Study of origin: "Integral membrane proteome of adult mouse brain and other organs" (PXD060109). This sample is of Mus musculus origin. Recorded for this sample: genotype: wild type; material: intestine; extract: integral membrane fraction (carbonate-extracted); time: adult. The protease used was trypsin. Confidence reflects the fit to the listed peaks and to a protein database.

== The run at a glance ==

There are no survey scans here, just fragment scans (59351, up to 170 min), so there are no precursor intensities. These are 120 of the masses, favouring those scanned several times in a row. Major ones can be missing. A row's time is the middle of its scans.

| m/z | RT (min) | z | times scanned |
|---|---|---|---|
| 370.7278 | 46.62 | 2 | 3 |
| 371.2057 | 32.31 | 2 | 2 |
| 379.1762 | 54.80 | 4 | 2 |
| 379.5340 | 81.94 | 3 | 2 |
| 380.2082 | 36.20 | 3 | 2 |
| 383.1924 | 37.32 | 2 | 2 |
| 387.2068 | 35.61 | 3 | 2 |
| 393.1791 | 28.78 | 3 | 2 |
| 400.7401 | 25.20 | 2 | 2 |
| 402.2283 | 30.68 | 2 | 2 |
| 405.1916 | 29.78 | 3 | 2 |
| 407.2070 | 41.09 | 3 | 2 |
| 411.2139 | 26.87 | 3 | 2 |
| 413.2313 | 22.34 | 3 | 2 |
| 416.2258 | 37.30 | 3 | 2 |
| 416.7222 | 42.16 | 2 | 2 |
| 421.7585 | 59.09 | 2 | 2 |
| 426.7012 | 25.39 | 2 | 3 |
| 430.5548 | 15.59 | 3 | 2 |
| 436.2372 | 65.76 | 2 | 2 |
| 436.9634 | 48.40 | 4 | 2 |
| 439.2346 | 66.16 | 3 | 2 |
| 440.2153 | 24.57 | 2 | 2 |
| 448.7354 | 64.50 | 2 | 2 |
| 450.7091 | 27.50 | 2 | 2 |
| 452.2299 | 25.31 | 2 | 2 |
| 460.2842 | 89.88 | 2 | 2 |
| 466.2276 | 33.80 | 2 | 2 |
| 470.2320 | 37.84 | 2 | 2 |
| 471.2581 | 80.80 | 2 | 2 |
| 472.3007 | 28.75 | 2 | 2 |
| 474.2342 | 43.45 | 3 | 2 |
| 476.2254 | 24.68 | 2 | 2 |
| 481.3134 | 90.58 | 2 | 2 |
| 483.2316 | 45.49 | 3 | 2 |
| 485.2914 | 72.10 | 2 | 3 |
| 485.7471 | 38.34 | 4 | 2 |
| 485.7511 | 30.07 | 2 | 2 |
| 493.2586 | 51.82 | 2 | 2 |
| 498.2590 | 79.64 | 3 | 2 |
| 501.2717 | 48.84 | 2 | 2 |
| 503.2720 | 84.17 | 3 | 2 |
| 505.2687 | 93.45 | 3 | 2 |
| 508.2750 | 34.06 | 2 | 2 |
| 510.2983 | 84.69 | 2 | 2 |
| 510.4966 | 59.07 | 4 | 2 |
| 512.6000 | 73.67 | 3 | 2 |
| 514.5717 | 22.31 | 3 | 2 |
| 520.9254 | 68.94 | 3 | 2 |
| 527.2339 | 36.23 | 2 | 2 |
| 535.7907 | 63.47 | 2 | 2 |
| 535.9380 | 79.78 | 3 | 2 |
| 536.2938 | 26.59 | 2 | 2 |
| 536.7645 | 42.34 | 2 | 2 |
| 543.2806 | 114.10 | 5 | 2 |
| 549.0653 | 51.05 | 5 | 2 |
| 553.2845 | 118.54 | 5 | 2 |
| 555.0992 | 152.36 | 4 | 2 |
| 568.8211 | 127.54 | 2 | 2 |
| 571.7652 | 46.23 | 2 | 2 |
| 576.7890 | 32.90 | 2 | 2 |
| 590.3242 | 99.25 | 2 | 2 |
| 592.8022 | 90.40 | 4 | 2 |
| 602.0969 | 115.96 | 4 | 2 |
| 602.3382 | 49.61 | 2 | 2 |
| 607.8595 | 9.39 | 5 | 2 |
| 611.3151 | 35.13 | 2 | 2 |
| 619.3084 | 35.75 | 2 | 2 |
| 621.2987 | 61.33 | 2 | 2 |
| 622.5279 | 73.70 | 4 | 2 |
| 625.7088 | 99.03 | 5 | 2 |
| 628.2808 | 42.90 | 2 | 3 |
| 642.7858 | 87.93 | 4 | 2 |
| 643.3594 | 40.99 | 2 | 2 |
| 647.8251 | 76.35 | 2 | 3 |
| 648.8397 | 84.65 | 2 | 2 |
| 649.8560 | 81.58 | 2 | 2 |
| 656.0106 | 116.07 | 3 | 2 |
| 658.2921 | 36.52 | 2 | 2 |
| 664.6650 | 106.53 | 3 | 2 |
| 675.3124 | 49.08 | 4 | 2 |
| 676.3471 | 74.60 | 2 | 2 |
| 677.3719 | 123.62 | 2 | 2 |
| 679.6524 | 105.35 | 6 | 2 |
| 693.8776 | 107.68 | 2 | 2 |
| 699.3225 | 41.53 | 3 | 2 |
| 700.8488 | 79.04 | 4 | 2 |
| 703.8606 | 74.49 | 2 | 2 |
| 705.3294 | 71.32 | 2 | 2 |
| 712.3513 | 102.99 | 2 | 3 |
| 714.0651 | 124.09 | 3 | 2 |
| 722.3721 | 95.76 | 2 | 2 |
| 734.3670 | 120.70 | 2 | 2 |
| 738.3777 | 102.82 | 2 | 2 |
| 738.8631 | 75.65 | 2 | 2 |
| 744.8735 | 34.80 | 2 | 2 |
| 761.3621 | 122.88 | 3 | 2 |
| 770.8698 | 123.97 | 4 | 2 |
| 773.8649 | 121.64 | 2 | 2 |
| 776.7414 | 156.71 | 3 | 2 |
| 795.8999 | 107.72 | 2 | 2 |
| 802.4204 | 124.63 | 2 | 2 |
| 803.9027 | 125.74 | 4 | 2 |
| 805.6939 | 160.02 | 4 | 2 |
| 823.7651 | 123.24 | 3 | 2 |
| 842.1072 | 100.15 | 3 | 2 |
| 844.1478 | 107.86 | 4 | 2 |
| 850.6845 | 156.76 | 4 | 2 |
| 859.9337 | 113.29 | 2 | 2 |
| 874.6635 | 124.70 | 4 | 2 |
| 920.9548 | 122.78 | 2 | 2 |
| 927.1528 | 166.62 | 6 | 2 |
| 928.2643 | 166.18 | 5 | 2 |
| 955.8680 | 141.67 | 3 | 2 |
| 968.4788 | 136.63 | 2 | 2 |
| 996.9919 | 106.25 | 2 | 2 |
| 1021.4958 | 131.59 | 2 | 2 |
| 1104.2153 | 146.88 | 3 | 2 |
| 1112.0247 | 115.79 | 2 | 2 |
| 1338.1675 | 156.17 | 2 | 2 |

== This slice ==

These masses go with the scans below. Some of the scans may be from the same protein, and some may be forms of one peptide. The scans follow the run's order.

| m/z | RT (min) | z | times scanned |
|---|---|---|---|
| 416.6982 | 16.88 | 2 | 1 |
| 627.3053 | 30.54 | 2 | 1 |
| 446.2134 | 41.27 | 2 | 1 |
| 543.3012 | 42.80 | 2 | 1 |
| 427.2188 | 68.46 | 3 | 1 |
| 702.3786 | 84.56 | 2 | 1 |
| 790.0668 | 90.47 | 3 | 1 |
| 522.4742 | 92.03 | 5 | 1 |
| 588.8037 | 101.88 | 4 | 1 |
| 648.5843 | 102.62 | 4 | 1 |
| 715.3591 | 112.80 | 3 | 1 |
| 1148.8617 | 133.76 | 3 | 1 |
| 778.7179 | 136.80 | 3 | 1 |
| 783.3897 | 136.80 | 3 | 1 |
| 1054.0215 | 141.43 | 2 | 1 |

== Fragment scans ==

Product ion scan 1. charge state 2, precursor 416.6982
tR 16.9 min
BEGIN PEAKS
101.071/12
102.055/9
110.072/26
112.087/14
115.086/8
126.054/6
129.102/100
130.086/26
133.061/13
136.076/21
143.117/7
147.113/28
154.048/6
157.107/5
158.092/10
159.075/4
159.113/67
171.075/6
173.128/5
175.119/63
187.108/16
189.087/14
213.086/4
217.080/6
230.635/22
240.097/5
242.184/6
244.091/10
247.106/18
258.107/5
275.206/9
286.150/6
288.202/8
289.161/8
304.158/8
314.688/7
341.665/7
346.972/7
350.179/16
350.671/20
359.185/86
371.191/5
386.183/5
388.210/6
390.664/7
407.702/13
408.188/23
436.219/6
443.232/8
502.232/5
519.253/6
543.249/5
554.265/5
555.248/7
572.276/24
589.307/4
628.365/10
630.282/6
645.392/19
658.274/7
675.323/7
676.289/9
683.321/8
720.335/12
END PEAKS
Potential peptides: no reliable match

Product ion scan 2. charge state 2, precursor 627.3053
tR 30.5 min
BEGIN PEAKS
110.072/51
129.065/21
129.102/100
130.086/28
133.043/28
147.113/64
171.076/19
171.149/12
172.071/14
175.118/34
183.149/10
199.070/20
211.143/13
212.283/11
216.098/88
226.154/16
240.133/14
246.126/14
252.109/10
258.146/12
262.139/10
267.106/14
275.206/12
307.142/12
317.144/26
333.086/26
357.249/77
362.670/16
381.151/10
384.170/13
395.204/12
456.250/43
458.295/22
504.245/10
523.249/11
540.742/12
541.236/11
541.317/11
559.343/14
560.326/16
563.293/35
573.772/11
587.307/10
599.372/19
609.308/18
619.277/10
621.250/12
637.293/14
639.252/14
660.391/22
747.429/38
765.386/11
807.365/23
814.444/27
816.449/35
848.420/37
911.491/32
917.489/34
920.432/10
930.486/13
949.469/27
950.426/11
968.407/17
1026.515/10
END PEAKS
Potential peptides: unidentified

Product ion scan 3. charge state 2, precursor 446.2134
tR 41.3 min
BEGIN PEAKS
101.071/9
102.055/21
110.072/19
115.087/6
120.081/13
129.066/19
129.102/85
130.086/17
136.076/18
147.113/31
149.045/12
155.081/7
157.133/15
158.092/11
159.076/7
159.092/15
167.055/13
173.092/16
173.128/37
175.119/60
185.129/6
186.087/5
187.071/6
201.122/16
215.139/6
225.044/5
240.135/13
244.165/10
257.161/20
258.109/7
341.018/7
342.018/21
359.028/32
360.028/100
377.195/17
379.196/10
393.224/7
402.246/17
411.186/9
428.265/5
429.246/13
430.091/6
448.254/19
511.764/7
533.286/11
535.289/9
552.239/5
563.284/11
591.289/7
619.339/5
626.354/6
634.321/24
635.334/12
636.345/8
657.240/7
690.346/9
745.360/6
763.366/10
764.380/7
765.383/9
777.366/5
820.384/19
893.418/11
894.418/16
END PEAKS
Potential peptides:
1) AGEADGPFK (prob. 0.99)
Source protein: a variant or close relative of Mannose-P-dolichol utilization defect 1 protein (Mpdu1, Q9R0Q9)
Assigned peaks: {"101.071": "a2+", "102.055": "imm(E)", "120.081": "imm(F)", "129.066": "b2+", "129.102": "y1-H2O+", "130.086": "y1-NH3+", "147.113": "y1+", "258.109": "b3+", "448.254": "y4+", "563.284": "y5+", "634.321": "y6+", "745.360": "y7-H2O+", "763.366": "y7+", "820.384": "y8+"}

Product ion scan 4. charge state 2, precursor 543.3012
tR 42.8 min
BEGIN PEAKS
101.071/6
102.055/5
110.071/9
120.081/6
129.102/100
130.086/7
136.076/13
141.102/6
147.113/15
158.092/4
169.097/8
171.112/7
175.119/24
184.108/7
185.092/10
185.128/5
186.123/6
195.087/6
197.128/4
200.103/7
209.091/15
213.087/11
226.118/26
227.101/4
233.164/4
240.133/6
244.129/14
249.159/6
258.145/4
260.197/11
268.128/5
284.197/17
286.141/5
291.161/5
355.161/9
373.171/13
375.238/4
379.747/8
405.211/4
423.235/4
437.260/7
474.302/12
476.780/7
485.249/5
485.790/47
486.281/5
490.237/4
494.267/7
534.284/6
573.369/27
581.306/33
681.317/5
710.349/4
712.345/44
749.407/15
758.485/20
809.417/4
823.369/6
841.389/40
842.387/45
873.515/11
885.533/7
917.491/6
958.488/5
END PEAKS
Potential peptides:
1) DPDGKVVLSR (prob. 0.99)
Source protein: Transmembrane emp24 domain-containing protein 4 (Tmed4, Q8R1V4)
Assigned peaks: {"158.092": "y1-NH3+", "175.119": "y1+", "185.092": "a2+", "213.087": "b2+", "375.238": "y3+", "379.747": "y7++", "437.260": "y8++", "474.302": "y4+", "476.780": "y9-H2O++", "485.790": "y9++", "573.369": "y5+", "758.485": "y7+", "873.515": "y8+"}
Likely also present: DKEMSATFR/2 at m/z 542.76, with b2+ 244.129, b3+ 373.171, y3+ 423.235, y5+ 581.306, y6+ 712.345, y7+ 841.389

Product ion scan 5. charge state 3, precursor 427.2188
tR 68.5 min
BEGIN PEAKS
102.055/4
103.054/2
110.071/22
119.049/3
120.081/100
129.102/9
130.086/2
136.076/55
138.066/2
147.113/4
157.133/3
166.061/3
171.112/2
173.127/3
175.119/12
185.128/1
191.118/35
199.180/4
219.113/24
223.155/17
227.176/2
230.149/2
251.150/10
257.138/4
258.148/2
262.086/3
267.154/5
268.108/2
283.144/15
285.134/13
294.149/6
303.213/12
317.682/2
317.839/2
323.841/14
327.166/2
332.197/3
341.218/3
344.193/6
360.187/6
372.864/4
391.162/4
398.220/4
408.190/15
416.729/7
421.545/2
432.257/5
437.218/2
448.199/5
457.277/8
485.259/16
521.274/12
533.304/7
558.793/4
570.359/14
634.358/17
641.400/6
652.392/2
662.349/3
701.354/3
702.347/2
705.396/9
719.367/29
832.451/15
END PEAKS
Potential peptides:
1) YFHIGETEKR (prob. 0.99)
Source protein: Transmembrane emp24 domain-containing protein 4 (Tmed4, Q8R1V4)
Assigned peaks: {"102.055": "imm(E)", "110.071": "imm(H)", "120.081": "imm(F)", "136.076": "imm(Y)", "171.112": "IG internal", "175.119": "y1+", "223.155": "HI-CO internal", "251.150": "HI internal", "257.138": "FH-CO internal", "258.148": "y4-H2O++", "267.154": "y4++", "283.144": "a2+", "285.134": "FH internal", "303.213": "y2+", "323.841": "y8+++", "360.187": "y6++", "372.864": "y9+++", "398.220": "FHI internal", "416.729": "y7++", "421.545": "prec-NH3+++", "432.257": "y3+", "448.199": "b3+", "485.259": "y8++", "533.304": "y4+", "558.793": "y9++", "662.349": "y5+", "701.354": "y6-H2O+", "702.347": "y6-NH3+", "719.367": "y6+", "832.451": "y7+"}

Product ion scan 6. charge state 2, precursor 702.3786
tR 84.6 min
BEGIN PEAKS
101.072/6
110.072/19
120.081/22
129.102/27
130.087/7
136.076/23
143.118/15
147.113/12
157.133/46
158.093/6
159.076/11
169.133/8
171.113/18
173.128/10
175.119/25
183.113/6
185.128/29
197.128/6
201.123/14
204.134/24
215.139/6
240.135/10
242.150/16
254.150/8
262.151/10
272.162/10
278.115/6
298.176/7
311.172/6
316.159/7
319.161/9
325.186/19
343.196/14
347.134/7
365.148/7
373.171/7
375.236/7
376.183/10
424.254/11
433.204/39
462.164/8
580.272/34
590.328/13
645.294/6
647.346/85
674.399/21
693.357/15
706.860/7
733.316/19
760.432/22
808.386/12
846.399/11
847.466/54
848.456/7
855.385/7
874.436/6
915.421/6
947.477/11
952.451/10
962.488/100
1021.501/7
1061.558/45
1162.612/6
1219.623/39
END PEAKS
Potential peptides:
1) ALGTVDSIGSQLSR (prob. 0.99)
Source protein: Solute carrier family 35 member F2 (Slc35f2, Q7TML3)
Assigned peaks: {"101.072": "imm(Q)", "143.118": "LG-CO internal", "157.133": "a2+", "158.093": "y1-NH3+", "159.076": "GT internal", "171.113": "LG internal", "173.128": "TV-CO internal", "175.119": "y1+", "183.113": "TV-H2O internal", "185.128": "b2+", "201.123": "TV internal", "242.150": "b3+", "254.150": "LGT-H2O internal", "262.151": "y2+", "272.162": "LGT internal", "325.186": "b4-H2O+", "343.196": "b4+", "373.171": "GTVD internal", "375.236": "y3+", "424.254": "b5-H2O+", "590.328": "y5+", "647.346": "y6+", "760.432": "y7+", "847.466": "y8+", "962.488": "y9+", "1061.558": "y10+", "1162.612": "y11+", "1219.623": "y12+"}

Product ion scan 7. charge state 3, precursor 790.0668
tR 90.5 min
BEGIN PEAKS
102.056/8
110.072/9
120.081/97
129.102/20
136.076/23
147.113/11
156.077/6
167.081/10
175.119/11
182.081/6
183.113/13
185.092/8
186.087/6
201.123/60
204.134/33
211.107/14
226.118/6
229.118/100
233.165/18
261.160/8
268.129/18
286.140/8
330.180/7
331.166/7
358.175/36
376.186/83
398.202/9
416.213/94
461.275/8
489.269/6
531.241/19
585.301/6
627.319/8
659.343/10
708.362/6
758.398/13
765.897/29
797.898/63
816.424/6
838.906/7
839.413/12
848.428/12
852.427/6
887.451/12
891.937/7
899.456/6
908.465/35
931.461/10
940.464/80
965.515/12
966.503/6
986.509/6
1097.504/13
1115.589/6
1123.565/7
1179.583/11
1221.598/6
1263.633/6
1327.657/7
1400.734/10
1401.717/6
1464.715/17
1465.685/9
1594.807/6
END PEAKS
Potential peptides:
1) EVFLPSTPGLGM[Oxidation]HVEVKDPDGK (prob. 0.99)
Source protein: Transmembrane emp24 domain-containing protein 4 (Tmed4, Q8R1V4)
Assigned peaks: {"102.056": "a1+", "110.072": "imm(H)", "120.081": "imm(F)", "129.102": "y1-H2O+", "147.113": "y1+", "167.081": "PS-H2O internal", "185.092": "PS internal", "201.123": "a2+", "204.134": "y2+", "211.107": "b2-H2O+", "229.118": "b2+", "233.165": "FL-CO internal", "261.160": "FL internal", "268.129": "PST-H2O internal", "286.140": "PST internal", "358.175": "b3-H2O+", "376.186": "b3+", "398.202": "y4-H2O+", "416.213": "y4+", "461.275": "a4+", "489.269": "b4+", "531.241": "y5+", "659.343": "y6+", "758.398": "y7+", "765.897": "y15-CH4SO++", "797.898": "y15++", "816.424": "y16-CH4SO++", "839.413": "y16-H2O++", "848.428": "y16++", "887.451": "y8+", "891.937": "y17++", "908.465": "y18-CH4SO++", "931.461": "y18-H2O++", "940.464": "y18++", "986.509": "y9+", "1123.565": "y10+", "1263.633": "y12-CH4SO+"}

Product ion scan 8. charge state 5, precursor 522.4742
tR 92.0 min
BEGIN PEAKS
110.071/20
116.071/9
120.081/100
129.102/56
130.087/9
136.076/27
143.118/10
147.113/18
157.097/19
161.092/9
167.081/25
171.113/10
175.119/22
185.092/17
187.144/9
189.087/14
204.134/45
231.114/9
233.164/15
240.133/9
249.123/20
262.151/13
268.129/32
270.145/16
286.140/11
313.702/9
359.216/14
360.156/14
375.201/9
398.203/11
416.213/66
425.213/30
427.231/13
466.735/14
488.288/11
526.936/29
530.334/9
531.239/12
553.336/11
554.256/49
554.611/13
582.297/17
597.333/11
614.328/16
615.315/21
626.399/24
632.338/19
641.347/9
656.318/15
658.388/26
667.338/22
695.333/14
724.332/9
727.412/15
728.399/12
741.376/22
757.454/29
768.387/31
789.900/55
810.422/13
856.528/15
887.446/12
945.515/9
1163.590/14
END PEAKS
Against scan 7, the neutral mass is about 240.16 Da heavier. Recurring here: that scan's y1+, y2+, y4+, y5+ and y8+.
Potential peptides:
1) QKEVFLPSTPGLGMHVEVKDPDGK (prob. 0.90)
Source protein: Transmembrane emp24 domain-containing protein 4 (Tmed4, Q8R1V4)
Assigned peaks: {"110.071": "imm(H)", "120.081": "b2-H2O++", "129.102": "y1-H2O+", "130.087": "y1-NH3+", "143.118": "GL-CO internal", "147.113": "y1+", "161.092": "ST-CO internal", "171.113": "GL internal", "185.092": "b3-NH3++", "189.087": "ST internal", "204.134": "y2+", "240.133": "b2-NH3+", "268.129": "PST-H2O internal", "286.140": "PST internal", "375.201": "y10+++", "398.203": "y4-H2O+", "416.213": "y4+", "526.936": "y15+++", "531.239": "y5+", "614.328": "b5-H2O+", "615.315": "b5-NH3+", "632.338": "b5+", "656.318": "y12++", "727.412": "b6-H2O+", "728.399": "b6-NH3+", "741.376": "y14++", "789.900": "y15++", "887.446": "y8+"}

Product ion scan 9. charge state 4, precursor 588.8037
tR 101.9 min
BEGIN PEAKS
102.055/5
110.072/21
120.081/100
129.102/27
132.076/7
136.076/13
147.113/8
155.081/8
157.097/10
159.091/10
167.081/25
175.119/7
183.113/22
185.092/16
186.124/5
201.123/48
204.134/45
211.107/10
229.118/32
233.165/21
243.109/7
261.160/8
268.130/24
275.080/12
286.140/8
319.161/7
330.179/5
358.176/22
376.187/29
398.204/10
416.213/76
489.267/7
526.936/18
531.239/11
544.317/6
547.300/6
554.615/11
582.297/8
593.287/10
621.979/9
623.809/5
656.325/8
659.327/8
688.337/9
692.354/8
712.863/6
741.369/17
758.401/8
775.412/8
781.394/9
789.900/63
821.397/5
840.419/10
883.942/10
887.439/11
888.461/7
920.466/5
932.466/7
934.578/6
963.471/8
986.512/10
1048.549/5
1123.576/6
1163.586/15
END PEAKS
Against scan 7, this peptide measures about 15.99 Da lighter. Recurring here: that scan's y2+, y4+, y5+, y6+, y7+, y8+, y9+ and y10+. Shifted by that mass, divided by the ion's charge: that scan's y15++ to 789.900, y16++ to 840.419, y17++ to 883.942, y18++ to 932.466.
Potential peptides:
1) EVFLPSTPGLGMHVEVKDPDGK (prob. 0.99)
Source protein: Transmembrane emp24 domain-containing protein 4 (Tmed4, Q8R1V4)
Assigned peaks: {"102.055": "a1+", "110.072": "imm(H)", "120.081": "imm(F)", "129.102": "y1-H2O+", "147.113": "y1+", "155.081": "PG internal", "157.097": "PS-CO internal", "167.081": "PS-H2O internal", "185.092": "PS internal", "186.124": "y2-H2O+", "201.123": "a2+", "204.134": "y2+", "211.107": "b2-H2O+", "229.118": "b2+", "233.165": "FL-CO internal", "261.160": "FL internal", "268.130": "PST-H2O internal", "286.140": "PST internal", "319.161": "y3+", "358.176": "b3-H2O+", "376.187": "b3+", "398.204": "y4-H2O+", "416.213": "y4+", "489.267": "b4+", "526.936": "y15+++", "531.239": "y5+", "593.287": "PGLGMH internal", "621.979": "y18+++", "656.325": "y12++", "659.327": "y6+", "712.863": "y13++", "741.369": "y14++", "758.401": "y7+", "781.394": "y15-NH3++", "789.900": "y15++", "840.419": "y16++", "883.942": "y17++", "887.439": "y8+", "932.466": "y18++", "986.512": "y9+", "1123.576": "y10+"}

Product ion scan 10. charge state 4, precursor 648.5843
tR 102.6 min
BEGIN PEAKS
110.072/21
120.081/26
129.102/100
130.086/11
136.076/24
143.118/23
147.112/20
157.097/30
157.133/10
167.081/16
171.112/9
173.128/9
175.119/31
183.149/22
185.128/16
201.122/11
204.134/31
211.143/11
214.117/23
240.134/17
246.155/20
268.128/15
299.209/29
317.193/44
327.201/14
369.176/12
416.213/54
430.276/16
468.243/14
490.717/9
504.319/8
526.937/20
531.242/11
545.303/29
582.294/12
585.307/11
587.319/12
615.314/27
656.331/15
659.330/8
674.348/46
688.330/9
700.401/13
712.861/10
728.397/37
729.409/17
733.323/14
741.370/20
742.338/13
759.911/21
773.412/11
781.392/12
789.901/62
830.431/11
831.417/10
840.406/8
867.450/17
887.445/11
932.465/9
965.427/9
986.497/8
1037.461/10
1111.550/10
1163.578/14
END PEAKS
Relative to scan 8, this peptide measures about 17.03 Da lighter. Shared peaks include scan 8's y1+, y2+, y4+, y5+, y8+, y14++, y15++ and y15+++. Moved by the same mass: scan 8's b5+ to 615.314.
Potential peptides:
1) [Gln->pyro-Glu]-QKEVFLPSTPGLGMHVEVKDPDGK (prob. 0.99)
Source protein: Transmembrane emp24 domain-containing protein 4 (Tmed4, Q8R1V4)
Assigned peaks: {"110.072": "imm(H)", "120.081": "imm(F)", "129.102": "y1-H2O+", "130.086": "y1-NH3+", "147.112": "y1+", "204.134": "y2+", "240.134": "b2+", "369.176": "b3+", "416.213": "y4+", "468.243": "b4+", "526.937": "y15+++", "531.242": "y5+", "587.319": "a5+", "615.314": "b5+", "659.330": "y6+", "700.401": "a6+", "712.861": "y13++", "728.397": "b6+", "741.370": "y14++", "781.392": "y15-NH3++", "789.901": "y15++", "831.417": "y16-H2O++", "887.445": "y8+", "932.465": "y18++"}

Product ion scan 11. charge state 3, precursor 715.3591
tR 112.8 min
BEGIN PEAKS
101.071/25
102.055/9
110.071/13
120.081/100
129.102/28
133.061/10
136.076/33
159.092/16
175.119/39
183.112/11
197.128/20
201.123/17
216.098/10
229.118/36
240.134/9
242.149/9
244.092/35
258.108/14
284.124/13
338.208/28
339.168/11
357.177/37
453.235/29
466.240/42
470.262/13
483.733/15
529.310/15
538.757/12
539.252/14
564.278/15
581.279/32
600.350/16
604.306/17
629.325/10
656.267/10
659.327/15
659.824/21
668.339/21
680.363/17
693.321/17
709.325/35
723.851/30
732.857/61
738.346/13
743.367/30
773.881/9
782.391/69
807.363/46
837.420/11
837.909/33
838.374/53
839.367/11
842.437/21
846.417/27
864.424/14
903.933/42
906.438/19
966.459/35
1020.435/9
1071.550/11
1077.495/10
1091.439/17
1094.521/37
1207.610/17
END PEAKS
Potential peptides:
1) [Gln->pyro-Glu]-QLLDQVEQIQKEQDYQR (prob. 0.99)
Source protein: Transmembrane emp24 domain-containing protein 4 (Tmed4, Q8R1V4)
Assigned peaks: {"101.071": "imm(Q)", "102.055": "imm(E)", "136.076": "imm(Y)", "175.119": "y1+", "197.128": "a2+", "201.123": "LD-CO internal", "216.098": "DQ-CO internal", "229.118": "LD internal", "242.149": "QI internal", "244.092": "DQ internal", "258.108": "EQ internal", "338.208": "b3+", "357.177": "LDQ internal", "453.235": "b4+", "466.240": "y3+", "470.262": "LLDQ internal", "483.733": "y7++", "538.757": "y8-H2O++", "539.252": "y8-NH3++", "581.279": "y4+", "604.306": "y9++", "659.327": "y10-H2O++", "659.824": "y10-NH3++", "668.339": "y10++", "680.363": "b6+", "709.325": "y5+", "723.851": "y11-H2O++", "732.857": "y11++", "773.881": "b13-NH3++", "782.391": "b13++", "837.420": "y13-H2O++", "837.909": "y13-NH3++", "838.374": "y6+", "846.417": "y13++", "903.933": "y14++", "966.459": "y7+", "1077.495": "y8-NH3+", "1094.521": "y8+", "1207.610": "y9+"}
Likely also present: APDAWDYSQGFVNEEM[Oxidation]IR/3 at m/z 715.32, with b3+ 284.124, y4+ 564.278, b6+ 656.267, y5+ 693.321, y6+ 807.363, y7+ 906.438, b10+ 1091.439

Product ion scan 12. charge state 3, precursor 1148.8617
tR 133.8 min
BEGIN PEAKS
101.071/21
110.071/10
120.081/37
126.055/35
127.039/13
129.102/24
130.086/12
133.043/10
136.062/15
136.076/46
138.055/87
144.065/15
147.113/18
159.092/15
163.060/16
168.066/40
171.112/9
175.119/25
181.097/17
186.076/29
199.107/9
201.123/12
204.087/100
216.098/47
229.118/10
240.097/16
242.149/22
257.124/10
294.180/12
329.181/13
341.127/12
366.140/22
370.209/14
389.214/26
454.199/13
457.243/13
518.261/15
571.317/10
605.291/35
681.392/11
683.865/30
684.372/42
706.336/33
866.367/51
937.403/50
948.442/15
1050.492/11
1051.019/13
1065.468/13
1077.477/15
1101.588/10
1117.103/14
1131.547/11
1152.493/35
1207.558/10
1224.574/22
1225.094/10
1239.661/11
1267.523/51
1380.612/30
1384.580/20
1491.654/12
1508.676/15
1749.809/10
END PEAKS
Potential peptides:
1) SQIGASEFQEFC[Carbamidomethyl]PTILQQLDSQAC[Carbamidomethyl]TSENQK (prob. 0.99)
Source protein: Metal cation symporter ZIP14 (Slc39a14, Q75N73)
Assigned peaks: {"101.071": "imm(Q)", "120.081": "imm(F)", "129.102": "y1-H2O+", "130.086": "y1-NH3+", "133.043": "imm(C(cam))", "147.113": "y1+", "171.112": "IG internal", "181.097": "PT-H2O internal", "199.107": "PT internal", "201.123": "LD-CO internal", "216.098": "b2+", "229.118": "LD internal", "242.149": "QI internal", "257.124": "QQ internal", "329.181": "b3+", "370.209": "LQQ internal", "389.214": "y3+", "457.243": "b5+", "518.261": "y4+", "605.291": "y5+", "681.392": "PTILQQ internal", "706.336": "y6+", "866.367": "y7+", "937.403": "y8+", "948.442": "b9+", "1065.468": "y9+", "1077.477": "b10+", "1152.493": "y10+", "1267.523": "y11+", "1380.612": "y12+", "1384.580": "b12+", "1491.654": "y13-NH3+", "1508.676": "y13+", "1749.809": "y15+"}

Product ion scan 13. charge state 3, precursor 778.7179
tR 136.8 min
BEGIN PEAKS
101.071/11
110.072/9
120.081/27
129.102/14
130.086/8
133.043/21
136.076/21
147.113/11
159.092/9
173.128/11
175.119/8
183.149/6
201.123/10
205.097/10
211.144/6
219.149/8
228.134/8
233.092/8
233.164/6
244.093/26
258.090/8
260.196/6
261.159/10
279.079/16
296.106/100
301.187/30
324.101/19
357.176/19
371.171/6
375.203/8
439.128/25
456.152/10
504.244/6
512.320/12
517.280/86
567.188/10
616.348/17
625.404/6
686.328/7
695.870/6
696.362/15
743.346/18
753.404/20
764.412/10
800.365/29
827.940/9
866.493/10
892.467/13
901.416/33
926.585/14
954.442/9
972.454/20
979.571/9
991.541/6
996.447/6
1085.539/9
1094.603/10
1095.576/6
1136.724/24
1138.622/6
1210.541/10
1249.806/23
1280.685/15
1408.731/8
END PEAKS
Potential peptides:
1) C[Carbamidomethyl]YDQLFVQWDLLHVPC[Carbamidomethyl]LK (prob. 0.99)
Source protein: Mannose-P-dolichol utilization defect 1 protein (Mpdu1, Q9R0Q9)
Assigned peaks: {"101.071": "imm(Q)", "110.072": "imm(H)", "120.081": "imm(F)", "129.102": "y1-H2O+", "130.086": "y1-NH3+", "133.043": "a1+", "136.076": "imm(Y)", "147.113": "y1+", "159.092": "imm(W)", "228.134": "VQ internal", "233.164": "LF-CO internal", "244.093": "DQ internal", "258.090": "PC[Carbamidomethyl] internal", "260.196": "y2+", "261.159": "LF internal", "296.106": "a2+", "324.101": "b2+", "357.176": "DQL internal", "371.171": "PC[Carbamidomethyl]L internal", "375.203": "FVQ internal", "439.128": "b3+", "504.244": "DQLF internal", "517.280": "y4+", "567.188": "b4+", "616.348": "y5+", "695.870": "y11-H2O++", "696.362": "y11-NH3++", "753.404": "y6+", "827.940": "y13++", "866.493": "y7+", "979.571": "y8+", "1094.603": "y9+", "1280.685": "y10+", "1408.731": "y11+"}

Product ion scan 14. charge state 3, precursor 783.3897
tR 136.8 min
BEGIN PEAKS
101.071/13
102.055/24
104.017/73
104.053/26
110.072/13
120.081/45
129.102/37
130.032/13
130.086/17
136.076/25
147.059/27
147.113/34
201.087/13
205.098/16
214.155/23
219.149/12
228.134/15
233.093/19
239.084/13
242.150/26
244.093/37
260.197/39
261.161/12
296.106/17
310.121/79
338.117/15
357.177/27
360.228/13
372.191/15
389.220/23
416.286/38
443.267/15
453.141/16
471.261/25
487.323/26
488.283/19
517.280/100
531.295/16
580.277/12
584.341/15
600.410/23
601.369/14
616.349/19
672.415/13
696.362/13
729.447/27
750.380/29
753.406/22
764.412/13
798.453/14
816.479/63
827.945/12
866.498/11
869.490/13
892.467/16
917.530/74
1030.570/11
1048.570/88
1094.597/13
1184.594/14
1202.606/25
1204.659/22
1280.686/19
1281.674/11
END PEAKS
Compared with scan 13, this peptide measures about 14.02 Da heavier. Shared peaks include scan 13's y2+, y4+, y5+, y6+, y7+, y9+, y10+ and y13++. Shifted by that mass: that scan's b2+ to 338.117, b3+ to 453.141.
Potential peptides:
1) C[Propionamide]YDQLFVQWDLLHVPC[Carbamidomethyl]LK (prob. 0.75)
Source protein: Mannose-P-dolichol utilization defect 1 protein (Mpdu1, Q9R0Q9), if the peptide is right
Assigned peaks: {"101.071": "imm(Q)", "110.072": "imm(H)", "120.081": "imm(F)", "129.102": "y1-H2O+", "130.086": "y1-NH3+", "136.076": "imm(Y)", "147.059": "a1+", "147.113": "y1+", "260.197": "y2+", "310.121": "a2+", "338.117": "b2+", "357.177": "DQL internal", "360.228": "LFV internal", "389.220": "QLF internal", "453.141": "b3+", "488.283": "QLFV internal", "517.280": "y4+", "616.349": "y5+", "696.362": "y11-NH3++", "753.406": "y6+", "827.945": "y13++", "866.498": "y7+", "1094.597": "y9+", "1280.686": "y10+"}

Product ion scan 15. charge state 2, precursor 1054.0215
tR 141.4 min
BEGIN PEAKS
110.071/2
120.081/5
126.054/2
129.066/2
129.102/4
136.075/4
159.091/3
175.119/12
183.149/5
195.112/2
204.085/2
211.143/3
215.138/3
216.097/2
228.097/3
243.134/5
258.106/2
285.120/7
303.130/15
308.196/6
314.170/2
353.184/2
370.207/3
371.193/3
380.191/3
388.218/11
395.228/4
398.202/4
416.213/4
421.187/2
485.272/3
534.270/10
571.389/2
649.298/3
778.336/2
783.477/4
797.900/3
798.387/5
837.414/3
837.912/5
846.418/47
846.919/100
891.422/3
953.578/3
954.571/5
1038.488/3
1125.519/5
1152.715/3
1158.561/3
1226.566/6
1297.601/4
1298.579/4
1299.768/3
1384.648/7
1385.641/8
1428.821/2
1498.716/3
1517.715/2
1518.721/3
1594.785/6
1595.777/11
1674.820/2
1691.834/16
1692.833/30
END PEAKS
Potential peptides:
1) SSAGLPPLSATSFLEDLMDR (prob. 0.99)
Source protein: Metal cation symporter ZIP14 (Slc39a14, Q75N73)
Assigned peaks: {"120.081": "imm(F)", "129.066": "AG internal", "175.119": "y1+", "183.149": "LP-CO internal", "195.112": "PP internal", "211.143": "LP internal", "215.138": "LE-CO internal", "216.097": "SAG internal", "228.097": "b3-H2O+", "243.134": "LE internal", "285.120": "b4-H2O+", "303.130": "b4+", "308.196": "LPP internal", "388.218": "a5+", "395.228": "PPLS internal", "398.202": "b5-H2O+", "416.213": "b5+", "421.187": "y3+", "534.270": "y4+", "649.298": "y5+", "778.336": "y6+", "797.900": "y14++", "837.414": "y15-H2O++", "837.912": "y15-NH3++", "846.418": "y15++", "891.422": "y7+", "1038.488": "y8+", "1125.519": "y9+", "1226.566": "y10+", "1297.601": "y11+", "1384.648": "y12+", "1385.641": "y12+ M+1", "1594.785": "y14+", "1595.777": "y14+ M+1", "1674.820": "y15-NH3+", "1691.834": "y15+", "1692.833": "y15+ M+1"}

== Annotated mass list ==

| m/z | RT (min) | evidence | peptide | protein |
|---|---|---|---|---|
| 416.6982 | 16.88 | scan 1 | unknown | - |
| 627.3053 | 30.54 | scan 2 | unknown | - |
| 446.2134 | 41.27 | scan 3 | AGEADGPFK | a variant or close relative of Mpdu1 |
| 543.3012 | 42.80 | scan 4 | DPDGKVVLSR | Tmed4 |
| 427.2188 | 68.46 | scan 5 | YFHIGETEKR | Tmed4 |
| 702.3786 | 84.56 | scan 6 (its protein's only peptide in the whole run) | ALGTVDSIGSQLSR | Slc35f2 (rests on one peptide) |
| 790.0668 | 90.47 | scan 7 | EVFLPSTPGLGM[Oxidation]HVEVKDPDGK | Tmed4 |
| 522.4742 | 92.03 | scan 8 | QKEVFLPSTPGLGMHVEVKDPDGK | Tmed4 |
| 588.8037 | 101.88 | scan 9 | EVFLPSTPGLGMHVEVKDPDGK | Tmed4 |
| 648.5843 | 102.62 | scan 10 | [Gln->pyro-Glu]-QKEVFLPSTPGLGMHVEVKDPDGK | Tmed4 |
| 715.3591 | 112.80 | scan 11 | [Gln->pyro-Glu]-QLLDQVEQIQKEQDYQR | Tmed4 |
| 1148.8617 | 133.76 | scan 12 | SQIGASEFQEFC[Carbamidomethyl]PTILQQLDSQAC[Carbamidomethyl]TSENQK | Slc39a14 |
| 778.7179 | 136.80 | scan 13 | C[Carbamidomethyl]YDQLFVQWDLLHVPC[Carbamidomethyl]LK | Mpdu1 |
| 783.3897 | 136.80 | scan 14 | C[Propionamide]YDQLFVQWDLLHVPC[Carbamidomethyl]LK (uncertain) | Mpdu1, if the peptide is right |
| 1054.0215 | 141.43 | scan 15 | SSAGLPPLSATSFLEDLMDR | Slc39a14 |

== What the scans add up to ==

- Scans 3 and 13: 2 peptides of Mannose-P-dolichol utilization defect 1 protein (Mpdu1, Q9R0Q9) or of its close relatives. Scan 14 may belong here too.
- Scans 4, 5, 7, 8, 9, 10 and 11: 5 peptides of Transmembrane emp24 domain-containing protein 4 (Tmed4, Q8R1V4). These scans cover residues 31-40, 64-92 and 162-178 of its 227 residues.
- Scans 12 and 15: 2 peptides of Metal cation symporter ZIP14 (Slc39a14, Q75N73). These scans cover residues 29-48 and 105-134 of its 489 residues.